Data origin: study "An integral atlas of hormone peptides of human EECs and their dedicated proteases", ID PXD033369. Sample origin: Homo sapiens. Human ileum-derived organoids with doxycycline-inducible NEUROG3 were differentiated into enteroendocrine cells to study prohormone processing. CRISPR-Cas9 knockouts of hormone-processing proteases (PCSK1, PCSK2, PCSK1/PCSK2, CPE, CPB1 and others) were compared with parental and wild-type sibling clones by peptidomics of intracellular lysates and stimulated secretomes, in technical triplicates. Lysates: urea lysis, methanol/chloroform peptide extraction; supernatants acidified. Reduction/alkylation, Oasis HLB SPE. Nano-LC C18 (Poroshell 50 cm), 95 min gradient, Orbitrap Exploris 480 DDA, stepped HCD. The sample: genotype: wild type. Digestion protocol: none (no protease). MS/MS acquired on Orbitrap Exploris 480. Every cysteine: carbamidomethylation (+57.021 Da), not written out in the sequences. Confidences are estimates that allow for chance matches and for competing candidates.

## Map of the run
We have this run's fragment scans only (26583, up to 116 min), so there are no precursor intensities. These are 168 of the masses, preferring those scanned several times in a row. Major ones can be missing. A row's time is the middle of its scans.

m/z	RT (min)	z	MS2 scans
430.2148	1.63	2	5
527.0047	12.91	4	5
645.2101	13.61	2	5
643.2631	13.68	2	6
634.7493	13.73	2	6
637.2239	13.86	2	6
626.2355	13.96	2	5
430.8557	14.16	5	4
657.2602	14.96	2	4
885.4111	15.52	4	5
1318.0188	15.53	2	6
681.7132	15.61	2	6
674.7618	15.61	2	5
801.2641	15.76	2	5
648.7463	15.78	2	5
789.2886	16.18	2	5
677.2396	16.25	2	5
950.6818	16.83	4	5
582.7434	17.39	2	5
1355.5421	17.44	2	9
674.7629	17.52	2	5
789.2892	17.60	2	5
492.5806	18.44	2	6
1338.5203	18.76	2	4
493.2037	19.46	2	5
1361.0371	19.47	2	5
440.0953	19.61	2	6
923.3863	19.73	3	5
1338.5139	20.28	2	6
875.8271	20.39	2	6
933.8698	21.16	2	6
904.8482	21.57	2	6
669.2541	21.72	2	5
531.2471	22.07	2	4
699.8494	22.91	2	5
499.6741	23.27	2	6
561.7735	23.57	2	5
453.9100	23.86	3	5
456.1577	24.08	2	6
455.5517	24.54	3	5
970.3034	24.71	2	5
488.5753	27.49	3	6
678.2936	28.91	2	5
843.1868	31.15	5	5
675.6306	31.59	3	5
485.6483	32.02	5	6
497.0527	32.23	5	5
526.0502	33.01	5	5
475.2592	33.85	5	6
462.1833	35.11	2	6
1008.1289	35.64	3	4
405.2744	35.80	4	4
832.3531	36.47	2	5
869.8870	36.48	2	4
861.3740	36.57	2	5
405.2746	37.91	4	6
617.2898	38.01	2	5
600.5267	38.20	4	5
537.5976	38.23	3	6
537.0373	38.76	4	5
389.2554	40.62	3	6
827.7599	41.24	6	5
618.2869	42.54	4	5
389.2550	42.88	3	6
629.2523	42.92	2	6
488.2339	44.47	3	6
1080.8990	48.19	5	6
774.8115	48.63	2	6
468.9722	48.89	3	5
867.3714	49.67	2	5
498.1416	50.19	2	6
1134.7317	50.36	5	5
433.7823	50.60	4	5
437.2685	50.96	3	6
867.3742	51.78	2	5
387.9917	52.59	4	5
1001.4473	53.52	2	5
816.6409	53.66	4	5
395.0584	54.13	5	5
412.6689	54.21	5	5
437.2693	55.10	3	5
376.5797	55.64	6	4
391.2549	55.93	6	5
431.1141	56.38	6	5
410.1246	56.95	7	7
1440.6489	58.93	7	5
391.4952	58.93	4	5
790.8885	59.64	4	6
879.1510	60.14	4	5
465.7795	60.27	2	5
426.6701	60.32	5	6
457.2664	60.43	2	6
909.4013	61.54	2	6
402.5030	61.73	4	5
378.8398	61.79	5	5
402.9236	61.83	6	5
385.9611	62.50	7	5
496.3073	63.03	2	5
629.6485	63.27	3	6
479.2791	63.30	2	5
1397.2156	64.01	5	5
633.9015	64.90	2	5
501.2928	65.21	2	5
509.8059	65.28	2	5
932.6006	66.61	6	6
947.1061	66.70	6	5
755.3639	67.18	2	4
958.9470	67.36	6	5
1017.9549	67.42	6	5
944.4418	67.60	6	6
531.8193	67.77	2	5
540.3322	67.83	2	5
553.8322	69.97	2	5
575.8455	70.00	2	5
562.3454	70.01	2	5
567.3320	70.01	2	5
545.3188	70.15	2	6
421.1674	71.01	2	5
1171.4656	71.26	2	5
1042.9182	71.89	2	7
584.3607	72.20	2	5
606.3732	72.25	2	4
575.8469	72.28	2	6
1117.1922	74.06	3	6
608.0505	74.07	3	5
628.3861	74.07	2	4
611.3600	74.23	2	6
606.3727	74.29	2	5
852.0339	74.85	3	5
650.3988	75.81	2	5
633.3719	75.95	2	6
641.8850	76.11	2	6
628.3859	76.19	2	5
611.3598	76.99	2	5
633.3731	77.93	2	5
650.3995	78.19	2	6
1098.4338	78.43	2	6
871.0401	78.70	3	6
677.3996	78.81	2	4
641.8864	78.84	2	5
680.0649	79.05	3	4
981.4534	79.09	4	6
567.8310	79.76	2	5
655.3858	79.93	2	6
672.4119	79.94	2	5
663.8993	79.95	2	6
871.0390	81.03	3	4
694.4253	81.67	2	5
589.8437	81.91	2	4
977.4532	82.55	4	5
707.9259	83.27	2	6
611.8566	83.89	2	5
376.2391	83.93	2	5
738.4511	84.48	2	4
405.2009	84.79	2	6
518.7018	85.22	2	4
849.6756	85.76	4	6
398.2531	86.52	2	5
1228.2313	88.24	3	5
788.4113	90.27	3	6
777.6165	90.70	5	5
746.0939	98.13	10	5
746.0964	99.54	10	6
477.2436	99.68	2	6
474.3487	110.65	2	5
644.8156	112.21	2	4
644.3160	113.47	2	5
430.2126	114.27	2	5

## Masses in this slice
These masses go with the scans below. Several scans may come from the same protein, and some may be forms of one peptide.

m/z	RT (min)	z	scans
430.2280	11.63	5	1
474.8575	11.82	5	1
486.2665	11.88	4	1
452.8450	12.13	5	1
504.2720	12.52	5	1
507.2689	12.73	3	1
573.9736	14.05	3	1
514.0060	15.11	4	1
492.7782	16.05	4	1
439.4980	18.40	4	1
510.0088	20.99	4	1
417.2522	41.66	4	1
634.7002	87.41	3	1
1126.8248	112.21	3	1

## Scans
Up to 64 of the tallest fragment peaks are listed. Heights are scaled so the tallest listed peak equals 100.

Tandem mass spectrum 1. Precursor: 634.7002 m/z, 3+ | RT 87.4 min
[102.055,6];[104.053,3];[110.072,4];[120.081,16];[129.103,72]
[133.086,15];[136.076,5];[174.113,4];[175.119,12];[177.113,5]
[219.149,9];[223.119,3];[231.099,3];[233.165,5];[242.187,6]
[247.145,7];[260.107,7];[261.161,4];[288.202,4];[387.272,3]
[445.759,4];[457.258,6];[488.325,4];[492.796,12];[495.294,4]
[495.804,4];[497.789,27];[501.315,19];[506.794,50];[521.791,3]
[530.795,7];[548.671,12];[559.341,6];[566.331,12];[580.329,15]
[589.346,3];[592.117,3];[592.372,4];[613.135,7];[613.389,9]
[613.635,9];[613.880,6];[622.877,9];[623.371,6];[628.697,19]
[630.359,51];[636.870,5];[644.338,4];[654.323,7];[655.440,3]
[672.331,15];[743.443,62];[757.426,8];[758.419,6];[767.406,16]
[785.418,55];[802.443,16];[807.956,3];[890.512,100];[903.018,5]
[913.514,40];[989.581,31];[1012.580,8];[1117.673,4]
Ions assigned:
  175.12 y1
  288.20 y2
  387.27 y3
  501.32 y4
  630.36 y5
  743.44 y6
  890.51 y7
  445.76 y7++
  989.58 y8
  495.29 y8++
  1117.67 y9
  559.34 y9++
  548.67 y14+++
  672.33 b6
  785.42 b7
  913.51 b8
  457.26 b8++
  1012.58 b9
  506.79 b9++
  580.33 b10++
  636.87 b11++
  758.42 b13++
  654.32 b6-H2O
  767.41 b7-H2O
  497.79 b9-H2O++
  102.06 a1
  231.10 a2
  644.34 a6
  757.43 a7
  628.70 prec-H2O+++
  219.15 int. VF-CO
  233.17 int. FL-CO
  242.19 int. LK
  247.15 int. VF
  261.16 int. FL
  488.33 int. LKVF
  120.08 imm(F)
Matches:
1. EETRGVLKVFLENVIR (prob. 99%)
Protein: Histone H4 (H4C1, P62805)

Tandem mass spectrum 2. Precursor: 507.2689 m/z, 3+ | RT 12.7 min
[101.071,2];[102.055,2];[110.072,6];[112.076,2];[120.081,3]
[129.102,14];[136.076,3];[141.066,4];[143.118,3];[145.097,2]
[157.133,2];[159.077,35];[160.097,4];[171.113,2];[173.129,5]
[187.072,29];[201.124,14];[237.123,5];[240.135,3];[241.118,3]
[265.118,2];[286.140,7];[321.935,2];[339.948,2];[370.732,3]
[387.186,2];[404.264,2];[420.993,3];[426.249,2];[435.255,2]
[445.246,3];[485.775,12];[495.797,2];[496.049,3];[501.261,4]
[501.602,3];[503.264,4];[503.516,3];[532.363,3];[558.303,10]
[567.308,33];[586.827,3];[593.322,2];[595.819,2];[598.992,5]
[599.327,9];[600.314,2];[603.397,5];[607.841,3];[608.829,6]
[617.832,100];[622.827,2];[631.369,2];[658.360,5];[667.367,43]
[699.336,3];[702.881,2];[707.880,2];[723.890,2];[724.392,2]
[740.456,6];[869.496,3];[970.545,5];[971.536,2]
Ions assigned:
  404.26 y3
  532.36 y4
  603.40 y5
  740.46 y6
  370.73 y6++
  869.50 y7
  435.26 y7++
  970.55 y8
  485.78 y8++
  567.31 y9++
  617.83 y10++
  667.37 y11++
  445.25 y11+++
  702.88 y12++
  187.07 b2
  286.14 b3
  387.19 b4
  102.06 y1-H2O
  426.25 y7-H2O++
  558.30 y9-H2O++
  608.83 y10-H2O++
  658.36 y11-H2O++
  159.08 a2
  501.26 prec-H2O+++
  143.12 int. AV-CO
  171.11 int. AV
  173.13 int. VT-CO
  201.12 int. VT
  237.12 int. TY-CO
  265.12 int. TY
  110.07 imm(H)
  136.08 imm(Y)
Matches:
1. DAVTYTEHAKRKT (prob. 99%)
Protein: Histone H4 (H4C1, P62805)

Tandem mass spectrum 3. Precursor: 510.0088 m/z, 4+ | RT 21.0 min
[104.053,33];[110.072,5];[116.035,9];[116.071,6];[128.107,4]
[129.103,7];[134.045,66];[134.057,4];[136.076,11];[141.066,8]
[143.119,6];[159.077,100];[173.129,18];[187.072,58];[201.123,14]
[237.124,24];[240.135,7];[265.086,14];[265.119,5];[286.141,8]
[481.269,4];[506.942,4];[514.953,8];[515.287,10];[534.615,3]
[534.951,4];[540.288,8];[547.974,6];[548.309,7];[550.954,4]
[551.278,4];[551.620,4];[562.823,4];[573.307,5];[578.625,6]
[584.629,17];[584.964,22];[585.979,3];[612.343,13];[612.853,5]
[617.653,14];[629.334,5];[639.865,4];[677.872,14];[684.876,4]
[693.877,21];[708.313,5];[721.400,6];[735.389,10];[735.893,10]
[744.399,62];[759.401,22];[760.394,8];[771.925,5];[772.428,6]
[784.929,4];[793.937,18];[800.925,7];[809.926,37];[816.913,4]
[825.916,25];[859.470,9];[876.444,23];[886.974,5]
Relative to scan 2, this peptide measures about 517.22 Da heavier. Recurring here: scan 2's b2 and b3. Moved by the same mass, divided by the ion's charge: scan 2's y6++ to 629.33 (y11++ here), y8++ to 744.40 (y13++ here), y9++ to 825.92 (y14++ here), y10++ to 876.44 (y15++ here), y11+++ to 617.65 (y16+++ here).
Ions assigned:
  134.05 y1
  265.09 y2
  629.33 y11++
  744.40 y13++
  825.92 y14++
  550.95 y14+++
  876.44 y15++
  584.63 y15+++
  617.65 y16+++
  187.07 b2
  286.14 b3
  800.93 b14++
  886.97 b16++
  116.04 y1-H2O
  735.39 y13-H2O++
  816.91 y14-H2O++
  159.08 a2
  173.13 int. VT-CO
  201.12 int. VT
  237.12 int. TY-CO
  265.12 int. TY
  104.05 imm(M)
  110.07 imm(H)
  136.08 imm(Y)
  584.96 y15+++ M+1
  735.89 y13-H2O++ M+1
Matches:
1. DAVTYTEHAKRKTVTAMD (prob. 90%)
Protein: Histone H4 (H4C1, P62805)

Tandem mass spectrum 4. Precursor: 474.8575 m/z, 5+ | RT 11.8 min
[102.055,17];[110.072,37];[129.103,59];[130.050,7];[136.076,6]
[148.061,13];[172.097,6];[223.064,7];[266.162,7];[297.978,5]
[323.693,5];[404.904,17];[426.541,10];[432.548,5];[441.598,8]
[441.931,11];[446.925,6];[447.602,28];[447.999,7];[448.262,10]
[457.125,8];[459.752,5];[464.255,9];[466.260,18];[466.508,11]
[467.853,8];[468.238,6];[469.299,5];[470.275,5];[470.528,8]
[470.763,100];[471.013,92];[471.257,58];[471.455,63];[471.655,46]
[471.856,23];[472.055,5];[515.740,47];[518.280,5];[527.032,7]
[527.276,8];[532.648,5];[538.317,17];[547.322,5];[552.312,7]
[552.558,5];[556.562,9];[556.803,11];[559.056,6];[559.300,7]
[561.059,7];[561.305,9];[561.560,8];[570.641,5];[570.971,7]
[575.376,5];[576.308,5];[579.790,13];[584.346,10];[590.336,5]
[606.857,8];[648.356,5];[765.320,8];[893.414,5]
Ions assigned:
  148.06 y1
  518.28 y4
  323.69 y5++
  538.32 y9++
  606.86 y10++
  404.90 y10+++
  447.60 y11+++
  266.16 b2
  515.74 b9++
  579.79 b10++
  432.55 b11+++
  130.05 y1-H2O
  471.26 prec-H2O^5
  471.46 prec-NH3^5
  102.06 imm(E)
  110.07 imm(H)
  136.08 imm(Y)
  471.66 prec-NH3^5 M+1
  471.86 prec-NH3^5 M+2
  472.06 prec-NH3^5 M+3
Matches:
1. HKYSGREGDKHTLSKKELKE (prob. 90%)
Protein: Protein S100-A6 (S100A6, P06703)

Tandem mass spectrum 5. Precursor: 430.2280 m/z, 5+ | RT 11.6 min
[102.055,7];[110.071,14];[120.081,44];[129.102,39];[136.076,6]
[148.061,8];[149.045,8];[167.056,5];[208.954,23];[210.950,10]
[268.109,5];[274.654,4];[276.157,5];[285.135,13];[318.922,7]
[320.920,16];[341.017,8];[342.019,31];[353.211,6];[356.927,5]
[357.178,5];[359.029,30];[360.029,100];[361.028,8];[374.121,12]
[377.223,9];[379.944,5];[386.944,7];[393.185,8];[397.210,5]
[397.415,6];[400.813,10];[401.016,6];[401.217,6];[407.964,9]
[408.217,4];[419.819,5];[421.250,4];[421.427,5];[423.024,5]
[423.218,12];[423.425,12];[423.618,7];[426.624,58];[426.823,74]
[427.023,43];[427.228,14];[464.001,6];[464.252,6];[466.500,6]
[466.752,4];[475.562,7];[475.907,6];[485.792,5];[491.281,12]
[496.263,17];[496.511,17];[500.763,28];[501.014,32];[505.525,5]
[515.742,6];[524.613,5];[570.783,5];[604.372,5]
Ions assigned:
  148.06 y1
  276.16 y2
  491.28 y4
  604.37 y5
  353.21 y6++
  485.79 y8++
  524.61 y14+++
  400.81 y17^5
  285.14 b2
  393.19 b10+++
  426.62 prec-H2O^5
  426.82 prec-NH3^5
  102.06 imm(E)
  110.07 imm(H)
  120.08 imm(F)
  136.08 imm(Y)
  401.02 y17^5 M+1
  401.22 y17^5 M+2
  427.02 prec-NH3^5 M+1
  427.23 prec-NH3^5 M+2
Matches:
1. FHKYSGREGDKHTLSKKE (prob. 90%)
Protein: Protein S100-A6 (S100A6, P06703)

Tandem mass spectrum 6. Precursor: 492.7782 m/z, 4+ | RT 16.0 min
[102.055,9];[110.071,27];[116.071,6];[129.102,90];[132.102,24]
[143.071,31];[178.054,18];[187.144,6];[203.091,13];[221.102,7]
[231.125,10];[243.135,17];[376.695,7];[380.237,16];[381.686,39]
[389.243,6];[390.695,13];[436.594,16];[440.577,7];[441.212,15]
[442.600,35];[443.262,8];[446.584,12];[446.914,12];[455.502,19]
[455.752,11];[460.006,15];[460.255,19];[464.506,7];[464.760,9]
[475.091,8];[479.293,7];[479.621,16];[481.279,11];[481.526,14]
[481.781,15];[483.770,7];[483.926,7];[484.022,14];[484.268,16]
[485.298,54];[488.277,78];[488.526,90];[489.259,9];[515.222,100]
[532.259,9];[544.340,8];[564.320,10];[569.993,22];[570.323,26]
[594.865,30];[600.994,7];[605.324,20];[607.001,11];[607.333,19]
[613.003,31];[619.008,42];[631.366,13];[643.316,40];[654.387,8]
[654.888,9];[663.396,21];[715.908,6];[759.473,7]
Ions assigned:
  132.10 y1
  389.24 y3
  631.37 y5
  759.47 y6
  380.24 y6++
  544.34 y9++
  594.87 y10++
  663.40 y11++
  442.60 y11+++
  485.30 y12+++
  515.22 b5
  643.32 b6
  390.70 b7++
  441.21 b8++
  605.32 b11++
  446.58 b12+++
  569.99 b15+++
  613.00 b16+++
  243.14 y2-H2O
  479.29 y8-NH3++
  654.39 y11-H2O++
  654.89 y11-NH3++
  381.69 b7-H2O++
  532.26 b10-H2O++
  488.28 prec-H2O++++
  488.53 prec-NH3++++
  102.06 imm(E)
  110.07 imm(H)
  570.32 b15+++ M+1
Matches:
1. GREGDKHTLSKKELKEL (prob. 99%)
Protein: Protein S100-A6 (S100A6, P06703)

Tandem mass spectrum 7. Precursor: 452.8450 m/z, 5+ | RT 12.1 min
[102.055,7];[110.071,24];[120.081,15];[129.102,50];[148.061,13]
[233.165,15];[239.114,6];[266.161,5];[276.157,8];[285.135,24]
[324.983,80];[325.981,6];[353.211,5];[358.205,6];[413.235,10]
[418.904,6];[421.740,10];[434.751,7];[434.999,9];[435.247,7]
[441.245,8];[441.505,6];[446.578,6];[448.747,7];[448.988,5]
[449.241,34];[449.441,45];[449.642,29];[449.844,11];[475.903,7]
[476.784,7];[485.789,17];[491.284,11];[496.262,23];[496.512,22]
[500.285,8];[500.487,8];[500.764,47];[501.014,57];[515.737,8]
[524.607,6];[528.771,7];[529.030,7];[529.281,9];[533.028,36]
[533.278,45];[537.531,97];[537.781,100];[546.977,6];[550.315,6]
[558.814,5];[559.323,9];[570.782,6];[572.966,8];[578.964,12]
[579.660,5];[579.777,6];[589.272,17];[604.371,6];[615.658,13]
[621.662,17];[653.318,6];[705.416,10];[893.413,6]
Against scan 5, the neutral mass is about 113.09 Da heavier. Shared peaks include that scan's y1, y2, y4, y5, y6++, y8++ and y14+++.
Ions assigned:
  148.06 y1
  276.16 y2
  491.28 y4
  604.37 y5
  705.42 y6
  353.21 y6++
  421.74 y7++
  485.79 y8++
  524.61 y14+++
  578.96 y15+++
  621.66 y16+++
  476.78 y8-H2O++
  233.17 a2
  449.24 prec-H2O^5
  449.44 prec-NH3^5
  102.06 imm(E)
  110.07 imm(H)
  120.08 imm(F)
  449.64 prec-NH3^5 M+1
  449.84 prec-NH3^5 M+2
Matches:
1. IFHKYSGREGDKHTLSKKE (prob. 98%)
Protein: Protein S100-A6 (S100A6, P06703)

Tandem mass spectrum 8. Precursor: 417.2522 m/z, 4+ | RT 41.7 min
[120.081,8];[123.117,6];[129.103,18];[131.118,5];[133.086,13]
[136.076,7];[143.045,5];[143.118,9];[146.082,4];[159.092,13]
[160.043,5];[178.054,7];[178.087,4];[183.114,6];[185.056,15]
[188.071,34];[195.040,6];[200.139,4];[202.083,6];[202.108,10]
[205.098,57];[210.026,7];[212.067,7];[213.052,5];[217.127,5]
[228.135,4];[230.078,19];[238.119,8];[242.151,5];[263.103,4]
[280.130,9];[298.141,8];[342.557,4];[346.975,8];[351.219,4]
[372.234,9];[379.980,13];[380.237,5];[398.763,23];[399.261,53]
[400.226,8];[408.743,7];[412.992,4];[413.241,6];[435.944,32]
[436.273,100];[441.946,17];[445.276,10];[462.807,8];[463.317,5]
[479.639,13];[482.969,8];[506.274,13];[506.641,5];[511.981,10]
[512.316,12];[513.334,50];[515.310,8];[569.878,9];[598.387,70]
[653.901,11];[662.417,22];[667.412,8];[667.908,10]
Ions assigned:
  398.76 y7++
  462.81 y8++
  513.33 y9++
  342.56 y9+++
  569.88 y10++
  598.39 y11++
  399.26 y11+++
  662.42 y12++
  441.95 y12+++
  479.64 y13+++
  230.08 b2
  653.90 y12-NH3++
  212.07 b2-H2O
  213.05 b2-NH3
  202.08 a2
  412.99 prec-NH3++++
  413.24 prec-NH3++++ M+1
Matches:
1. DNIQGITKPAIRRLA (prob. 99%)
Protein: Histone H4 (H4C1, P62805)

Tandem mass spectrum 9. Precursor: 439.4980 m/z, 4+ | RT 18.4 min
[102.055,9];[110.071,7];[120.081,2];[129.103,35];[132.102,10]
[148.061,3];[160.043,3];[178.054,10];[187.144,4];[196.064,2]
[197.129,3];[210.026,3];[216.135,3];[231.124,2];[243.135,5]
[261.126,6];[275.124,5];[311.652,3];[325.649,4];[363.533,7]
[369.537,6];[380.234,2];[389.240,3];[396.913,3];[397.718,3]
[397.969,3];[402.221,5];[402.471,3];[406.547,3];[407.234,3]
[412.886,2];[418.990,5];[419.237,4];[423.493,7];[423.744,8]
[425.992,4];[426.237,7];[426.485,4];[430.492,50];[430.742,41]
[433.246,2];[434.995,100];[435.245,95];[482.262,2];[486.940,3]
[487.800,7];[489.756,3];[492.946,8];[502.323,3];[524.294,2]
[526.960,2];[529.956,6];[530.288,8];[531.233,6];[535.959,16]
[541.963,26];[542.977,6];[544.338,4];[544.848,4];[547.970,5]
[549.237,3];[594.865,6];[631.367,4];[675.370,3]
Compared with scan 6, the neutral mass is about 213.12 Da lighter. Shared peaks include scan 6's y1, y3, y5, y6++, y9++ and y10++. Moved by the same mass, divided by the ion's charge: that scan's b16+++ to 541.96 (b14+++ here).
Ions assigned:
  132.10 y1
  389.24 y3
  502.32 y4
  631.37 y5
  380.23 y6++
  487.80 y8++
  544.34 y9++
  594.87 y10++
  396.91 y10+++
  407.23 y14++++
  541.96 b14+++
  243.14 y2-H2O
  549.24 b5-H2O
  275.12 b5-H2O++
  325.65 b6-H2O++
  489.76 b9-H2O++
  102.06 a1
  435.00 prec-H2O++++
  435.25 prec-NH3++++
  216.14 int. SK
  110.07 imm(H)
Matches:
1. EGDKHTLSKKELKEL (prob. 99%)
Protein: Protein S100-A6 (S100A6, P06703)

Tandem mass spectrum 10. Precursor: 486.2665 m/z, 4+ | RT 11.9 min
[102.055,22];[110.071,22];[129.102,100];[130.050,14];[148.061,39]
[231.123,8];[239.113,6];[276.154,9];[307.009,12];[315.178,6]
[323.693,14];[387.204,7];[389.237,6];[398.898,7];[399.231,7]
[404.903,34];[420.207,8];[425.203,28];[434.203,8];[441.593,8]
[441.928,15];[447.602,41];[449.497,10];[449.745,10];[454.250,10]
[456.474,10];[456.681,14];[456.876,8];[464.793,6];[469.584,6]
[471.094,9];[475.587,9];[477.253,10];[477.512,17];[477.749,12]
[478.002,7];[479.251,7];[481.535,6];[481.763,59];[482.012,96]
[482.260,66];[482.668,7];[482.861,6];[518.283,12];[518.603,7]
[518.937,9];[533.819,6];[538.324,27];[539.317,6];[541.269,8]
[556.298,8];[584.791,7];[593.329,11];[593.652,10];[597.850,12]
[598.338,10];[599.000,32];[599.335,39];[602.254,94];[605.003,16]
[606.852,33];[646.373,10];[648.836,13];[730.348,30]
Compared with scan 4, the neutral mass is about 428.21 Da lighter. Shared peaks include scan 4's y1, y4, y5++, y9++, y10++, y10+++ and y11+++.
Ions assigned:
  148.06 y1
  276.15 y2
  389.24 y3
  518.28 y4
  646.37 y5
  323.69 y5++
  538.32 y9++
  606.85 y10++
  404.90 y10+++
  447.60 y11+++
  602.25 b6
  730.35 b7
  434.20 b8++
  541.27 b10++
  584.79 b11++
  648.84 b12++
  475.59 b13+++
  518.60 b14+++
  556.30 b15+++
  599.00 b16+++
  130.05 y1-H2O
  315.18 y5-NH3++
  597.85 y10-H2O++
  598.34 y10-NH3++
  425.20 b8-H2O++
  481.76 prec-H2O++++
  482.01 prec-NH3++++
  239.11 int. HT
  102.06 imm(E)
  110.07 imm(H)
  482.26 prec-NH3++++ M+1
  518.94 b14+++ M+1
  599.34 b16+++ M+1
Matches:
1. SGREGDKHTLSKKELKE (prob. 99%)
Protein: Protein S100-A6 (S100A6, P06703)

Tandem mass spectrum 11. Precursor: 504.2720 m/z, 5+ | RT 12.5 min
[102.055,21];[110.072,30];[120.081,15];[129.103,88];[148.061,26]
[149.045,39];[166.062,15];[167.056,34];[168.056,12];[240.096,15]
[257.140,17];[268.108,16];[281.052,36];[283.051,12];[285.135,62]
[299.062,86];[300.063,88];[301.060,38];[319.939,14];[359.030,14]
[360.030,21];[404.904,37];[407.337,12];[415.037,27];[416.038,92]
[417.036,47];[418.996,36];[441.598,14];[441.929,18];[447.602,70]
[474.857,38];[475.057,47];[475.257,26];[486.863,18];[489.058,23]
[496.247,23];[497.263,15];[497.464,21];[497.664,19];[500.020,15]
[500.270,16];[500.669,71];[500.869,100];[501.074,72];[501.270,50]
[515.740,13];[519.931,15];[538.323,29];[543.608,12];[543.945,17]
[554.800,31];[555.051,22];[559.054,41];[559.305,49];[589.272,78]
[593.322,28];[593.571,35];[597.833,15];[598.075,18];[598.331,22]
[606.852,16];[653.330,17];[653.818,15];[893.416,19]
Relative to scan 4, this peptide measures about 147.07 Da heavier. Shared peaks include that scan's y1, y9++, y10++, y10+++ and y11+++. Shifted by that mass, divided by the ion's charge: that scan's b9++ to 589.27 (b10++ here).
Ions assigned:
  148.06 y1
  538.32 y9++
  606.85 y10++
  404.90 y10+++
  447.60 y11+++
  474.86 y20^5
  285.14 b2
  589.27 b10++
  500.27 y4-H2O
  257.14 a2
  500.67 prec-H2O^5
  500.87 prec-NH3^5
  102.06 imm(E)
  110.07 imm(H)
  120.08 imm(F)
  475.06 y20^5 M+1
  475.26 y20^5 M+2
  501.07 prec-NH3^5 M+1
  501.27 prec-NH3^5 M+2
Matches:
1. FHKYSGREGDKHTLSKKELKE (prob. 90%)
Protein: Protein S100-A6 (S100A6, P06703)

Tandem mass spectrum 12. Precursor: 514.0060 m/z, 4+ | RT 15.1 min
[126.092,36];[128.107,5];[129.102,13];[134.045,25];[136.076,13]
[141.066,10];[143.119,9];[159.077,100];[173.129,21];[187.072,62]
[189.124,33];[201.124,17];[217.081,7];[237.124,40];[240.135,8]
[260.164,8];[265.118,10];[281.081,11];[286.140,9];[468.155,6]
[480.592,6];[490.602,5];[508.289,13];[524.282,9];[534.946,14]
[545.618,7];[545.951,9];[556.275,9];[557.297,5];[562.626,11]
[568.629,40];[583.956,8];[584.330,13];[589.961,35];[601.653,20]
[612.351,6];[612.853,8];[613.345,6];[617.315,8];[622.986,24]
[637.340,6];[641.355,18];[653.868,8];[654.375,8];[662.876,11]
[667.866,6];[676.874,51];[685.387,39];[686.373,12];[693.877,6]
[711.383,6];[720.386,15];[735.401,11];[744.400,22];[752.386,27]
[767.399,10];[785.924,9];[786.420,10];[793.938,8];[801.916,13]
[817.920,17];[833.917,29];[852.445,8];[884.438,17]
Against scan 3, this peptide measures about 15.99 Da heavier. The peaks in common include that scan's b2, b3 and y1. Moved by the same mass, divided by the ion's charge: that scan's y2 to 281.08, y11++ to 637.34, y13++ to 752.39, y14++ to 833.92, y14+++ to 556.28.
Ions assigned:
  134.05 y1
  281.08 y2
  637.34 y11++
  752.39 y13++
  833.92 y14++
  556.28 y14+++
  884.44 y15++
  589.96 y15+++
  622.99 y16+++
  187.07 b2
  286.14 b3
  217.08 y2-CH4SO
  524.28 y9-H2O++
  720.39 y13-CH4SO++
  801.92 y14-CH4SO++
  852.45 y15-CH4SO++
  159.08 a2
  136.08 imm(Y)
Matches:
1. DAVTYTEHAKRKTVTAM[Oxidation]D (prob. 90%)
Protein: Histone H4 (H4C1, P62805)

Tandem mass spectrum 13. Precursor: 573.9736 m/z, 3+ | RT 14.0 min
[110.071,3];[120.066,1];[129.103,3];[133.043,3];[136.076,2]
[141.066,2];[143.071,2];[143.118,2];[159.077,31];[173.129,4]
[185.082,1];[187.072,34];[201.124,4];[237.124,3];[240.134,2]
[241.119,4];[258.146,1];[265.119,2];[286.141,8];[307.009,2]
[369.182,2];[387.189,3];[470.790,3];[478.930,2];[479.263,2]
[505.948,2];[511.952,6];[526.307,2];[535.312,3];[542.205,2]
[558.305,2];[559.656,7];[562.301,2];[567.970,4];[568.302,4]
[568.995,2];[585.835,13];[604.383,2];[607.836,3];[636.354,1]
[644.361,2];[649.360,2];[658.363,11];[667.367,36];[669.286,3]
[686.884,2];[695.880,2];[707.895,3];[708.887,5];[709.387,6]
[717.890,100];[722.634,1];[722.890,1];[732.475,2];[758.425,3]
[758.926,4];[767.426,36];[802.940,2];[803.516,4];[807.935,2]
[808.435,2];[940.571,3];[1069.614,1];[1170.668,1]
Against scan 2, the neutral mass is about 200.11 Da heavier. The peaks in common include that scan's b2, b3 and b4. Moved by the same mass, divided by the ion's charge: that scan's y3 to 604.38 (y5 here), y4 to 732.48 (y6 here), y5 to 803.52 (y7 here), y6 to 940.57 (y8 here), y6++ to 470.79 (y8++ here).
Ions assigned:
  120.07 y1
  604.38 y5
  732.48 y6
  803.52 y7
  940.57 y8
  470.79 y8++
  1069.61 y9
  535.31 y9++
  1170.67 y10
  585.84 y10++
  667.37 y11++
  717.89 y12++
  478.93 y12+++
  767.43 y13++
  511.95 y13+++
  802.94 y14++
  187.07 b2
  286.14 b3
  387.19 b4
  201.12 y2-H2O
  526.31 y9-H2O++
  658.36 y11-H2O++
  708.89 y12-H2O++
  758.43 y13-H2O++
  369.18 b4-H2O
  159.08 a2
  258.15 a3
  567.97 prec-H2O+++
  568.30 prec-NH3+++
  237.12 int. TY-CO
  265.12 int. TY
  110.07 imm(H)
  136.08 imm(Y)
  479.26 y12+++ M+1
  709.39 y12-H2O++ M+1
  758.93 y13-H2O++ M+1
Matches:
1. DAVTYTEHAKRKTVT (prob. 99%)
Protein: Histone H4 (H4C1, P62805)

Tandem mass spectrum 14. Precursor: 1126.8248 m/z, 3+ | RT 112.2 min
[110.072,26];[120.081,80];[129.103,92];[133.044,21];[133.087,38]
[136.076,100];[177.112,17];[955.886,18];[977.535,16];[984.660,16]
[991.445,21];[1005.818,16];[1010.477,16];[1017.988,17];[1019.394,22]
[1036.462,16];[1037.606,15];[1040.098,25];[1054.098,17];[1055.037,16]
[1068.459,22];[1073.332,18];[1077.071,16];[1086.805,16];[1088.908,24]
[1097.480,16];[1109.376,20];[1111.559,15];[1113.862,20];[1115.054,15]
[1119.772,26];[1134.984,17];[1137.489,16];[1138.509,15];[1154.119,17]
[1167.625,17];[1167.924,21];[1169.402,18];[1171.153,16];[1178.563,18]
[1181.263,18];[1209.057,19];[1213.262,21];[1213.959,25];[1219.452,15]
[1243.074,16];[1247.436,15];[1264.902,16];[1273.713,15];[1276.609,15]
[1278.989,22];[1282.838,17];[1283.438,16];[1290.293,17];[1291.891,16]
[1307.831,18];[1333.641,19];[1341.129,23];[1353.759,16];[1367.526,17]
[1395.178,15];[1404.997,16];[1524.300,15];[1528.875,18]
Ions assigned: no ion series assigned
Matches: no confident match

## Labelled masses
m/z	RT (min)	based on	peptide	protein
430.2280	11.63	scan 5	FHKYSGREGDKHTLSKKE	S100A6
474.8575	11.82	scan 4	HKYSGREGDKHTLSKKELKE	S100A6
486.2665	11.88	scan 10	SGREGDKHTLSKKELKE	S100A6
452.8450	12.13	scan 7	IFHKYSGREGDKHTLSKKE	S100A6
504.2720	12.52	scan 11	FHKYSGREGDKHTLSKKELKE	S100A6
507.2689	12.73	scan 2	DAVTYTEHAKRKT	H4C1
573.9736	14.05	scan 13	DAVTYTEHAKRKTVT	H4C1
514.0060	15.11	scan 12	DAVTYTEHAKRKTVTAM[Oxidation]D	H4C1
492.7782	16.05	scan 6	GREGDKHTLSKKELKEL	S100A6
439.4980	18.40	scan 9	EGDKHTLSKKELKEL	S100A6
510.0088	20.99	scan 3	DAVTYTEHAKRKTVTAMD	H4C1
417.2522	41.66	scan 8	DNIQGITKPAIRRLA	H4C1
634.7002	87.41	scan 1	EETRGVLKVFLENVIR	H4C1
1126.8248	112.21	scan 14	unknown	-

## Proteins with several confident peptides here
- Scans 1, 2, 3, 8, 12 and 13: 5 peptides of Histone H4 (H4C1, P62805). These scans cover residues 25-39 and 53-86 of its 103 residues.
- Scans 4, 5, 6, 7, 9, 10 and 11: 7 peptides of Protein S100-A6 (S100A6, P06703). These scans cover residues 15-37 of its 90 residues.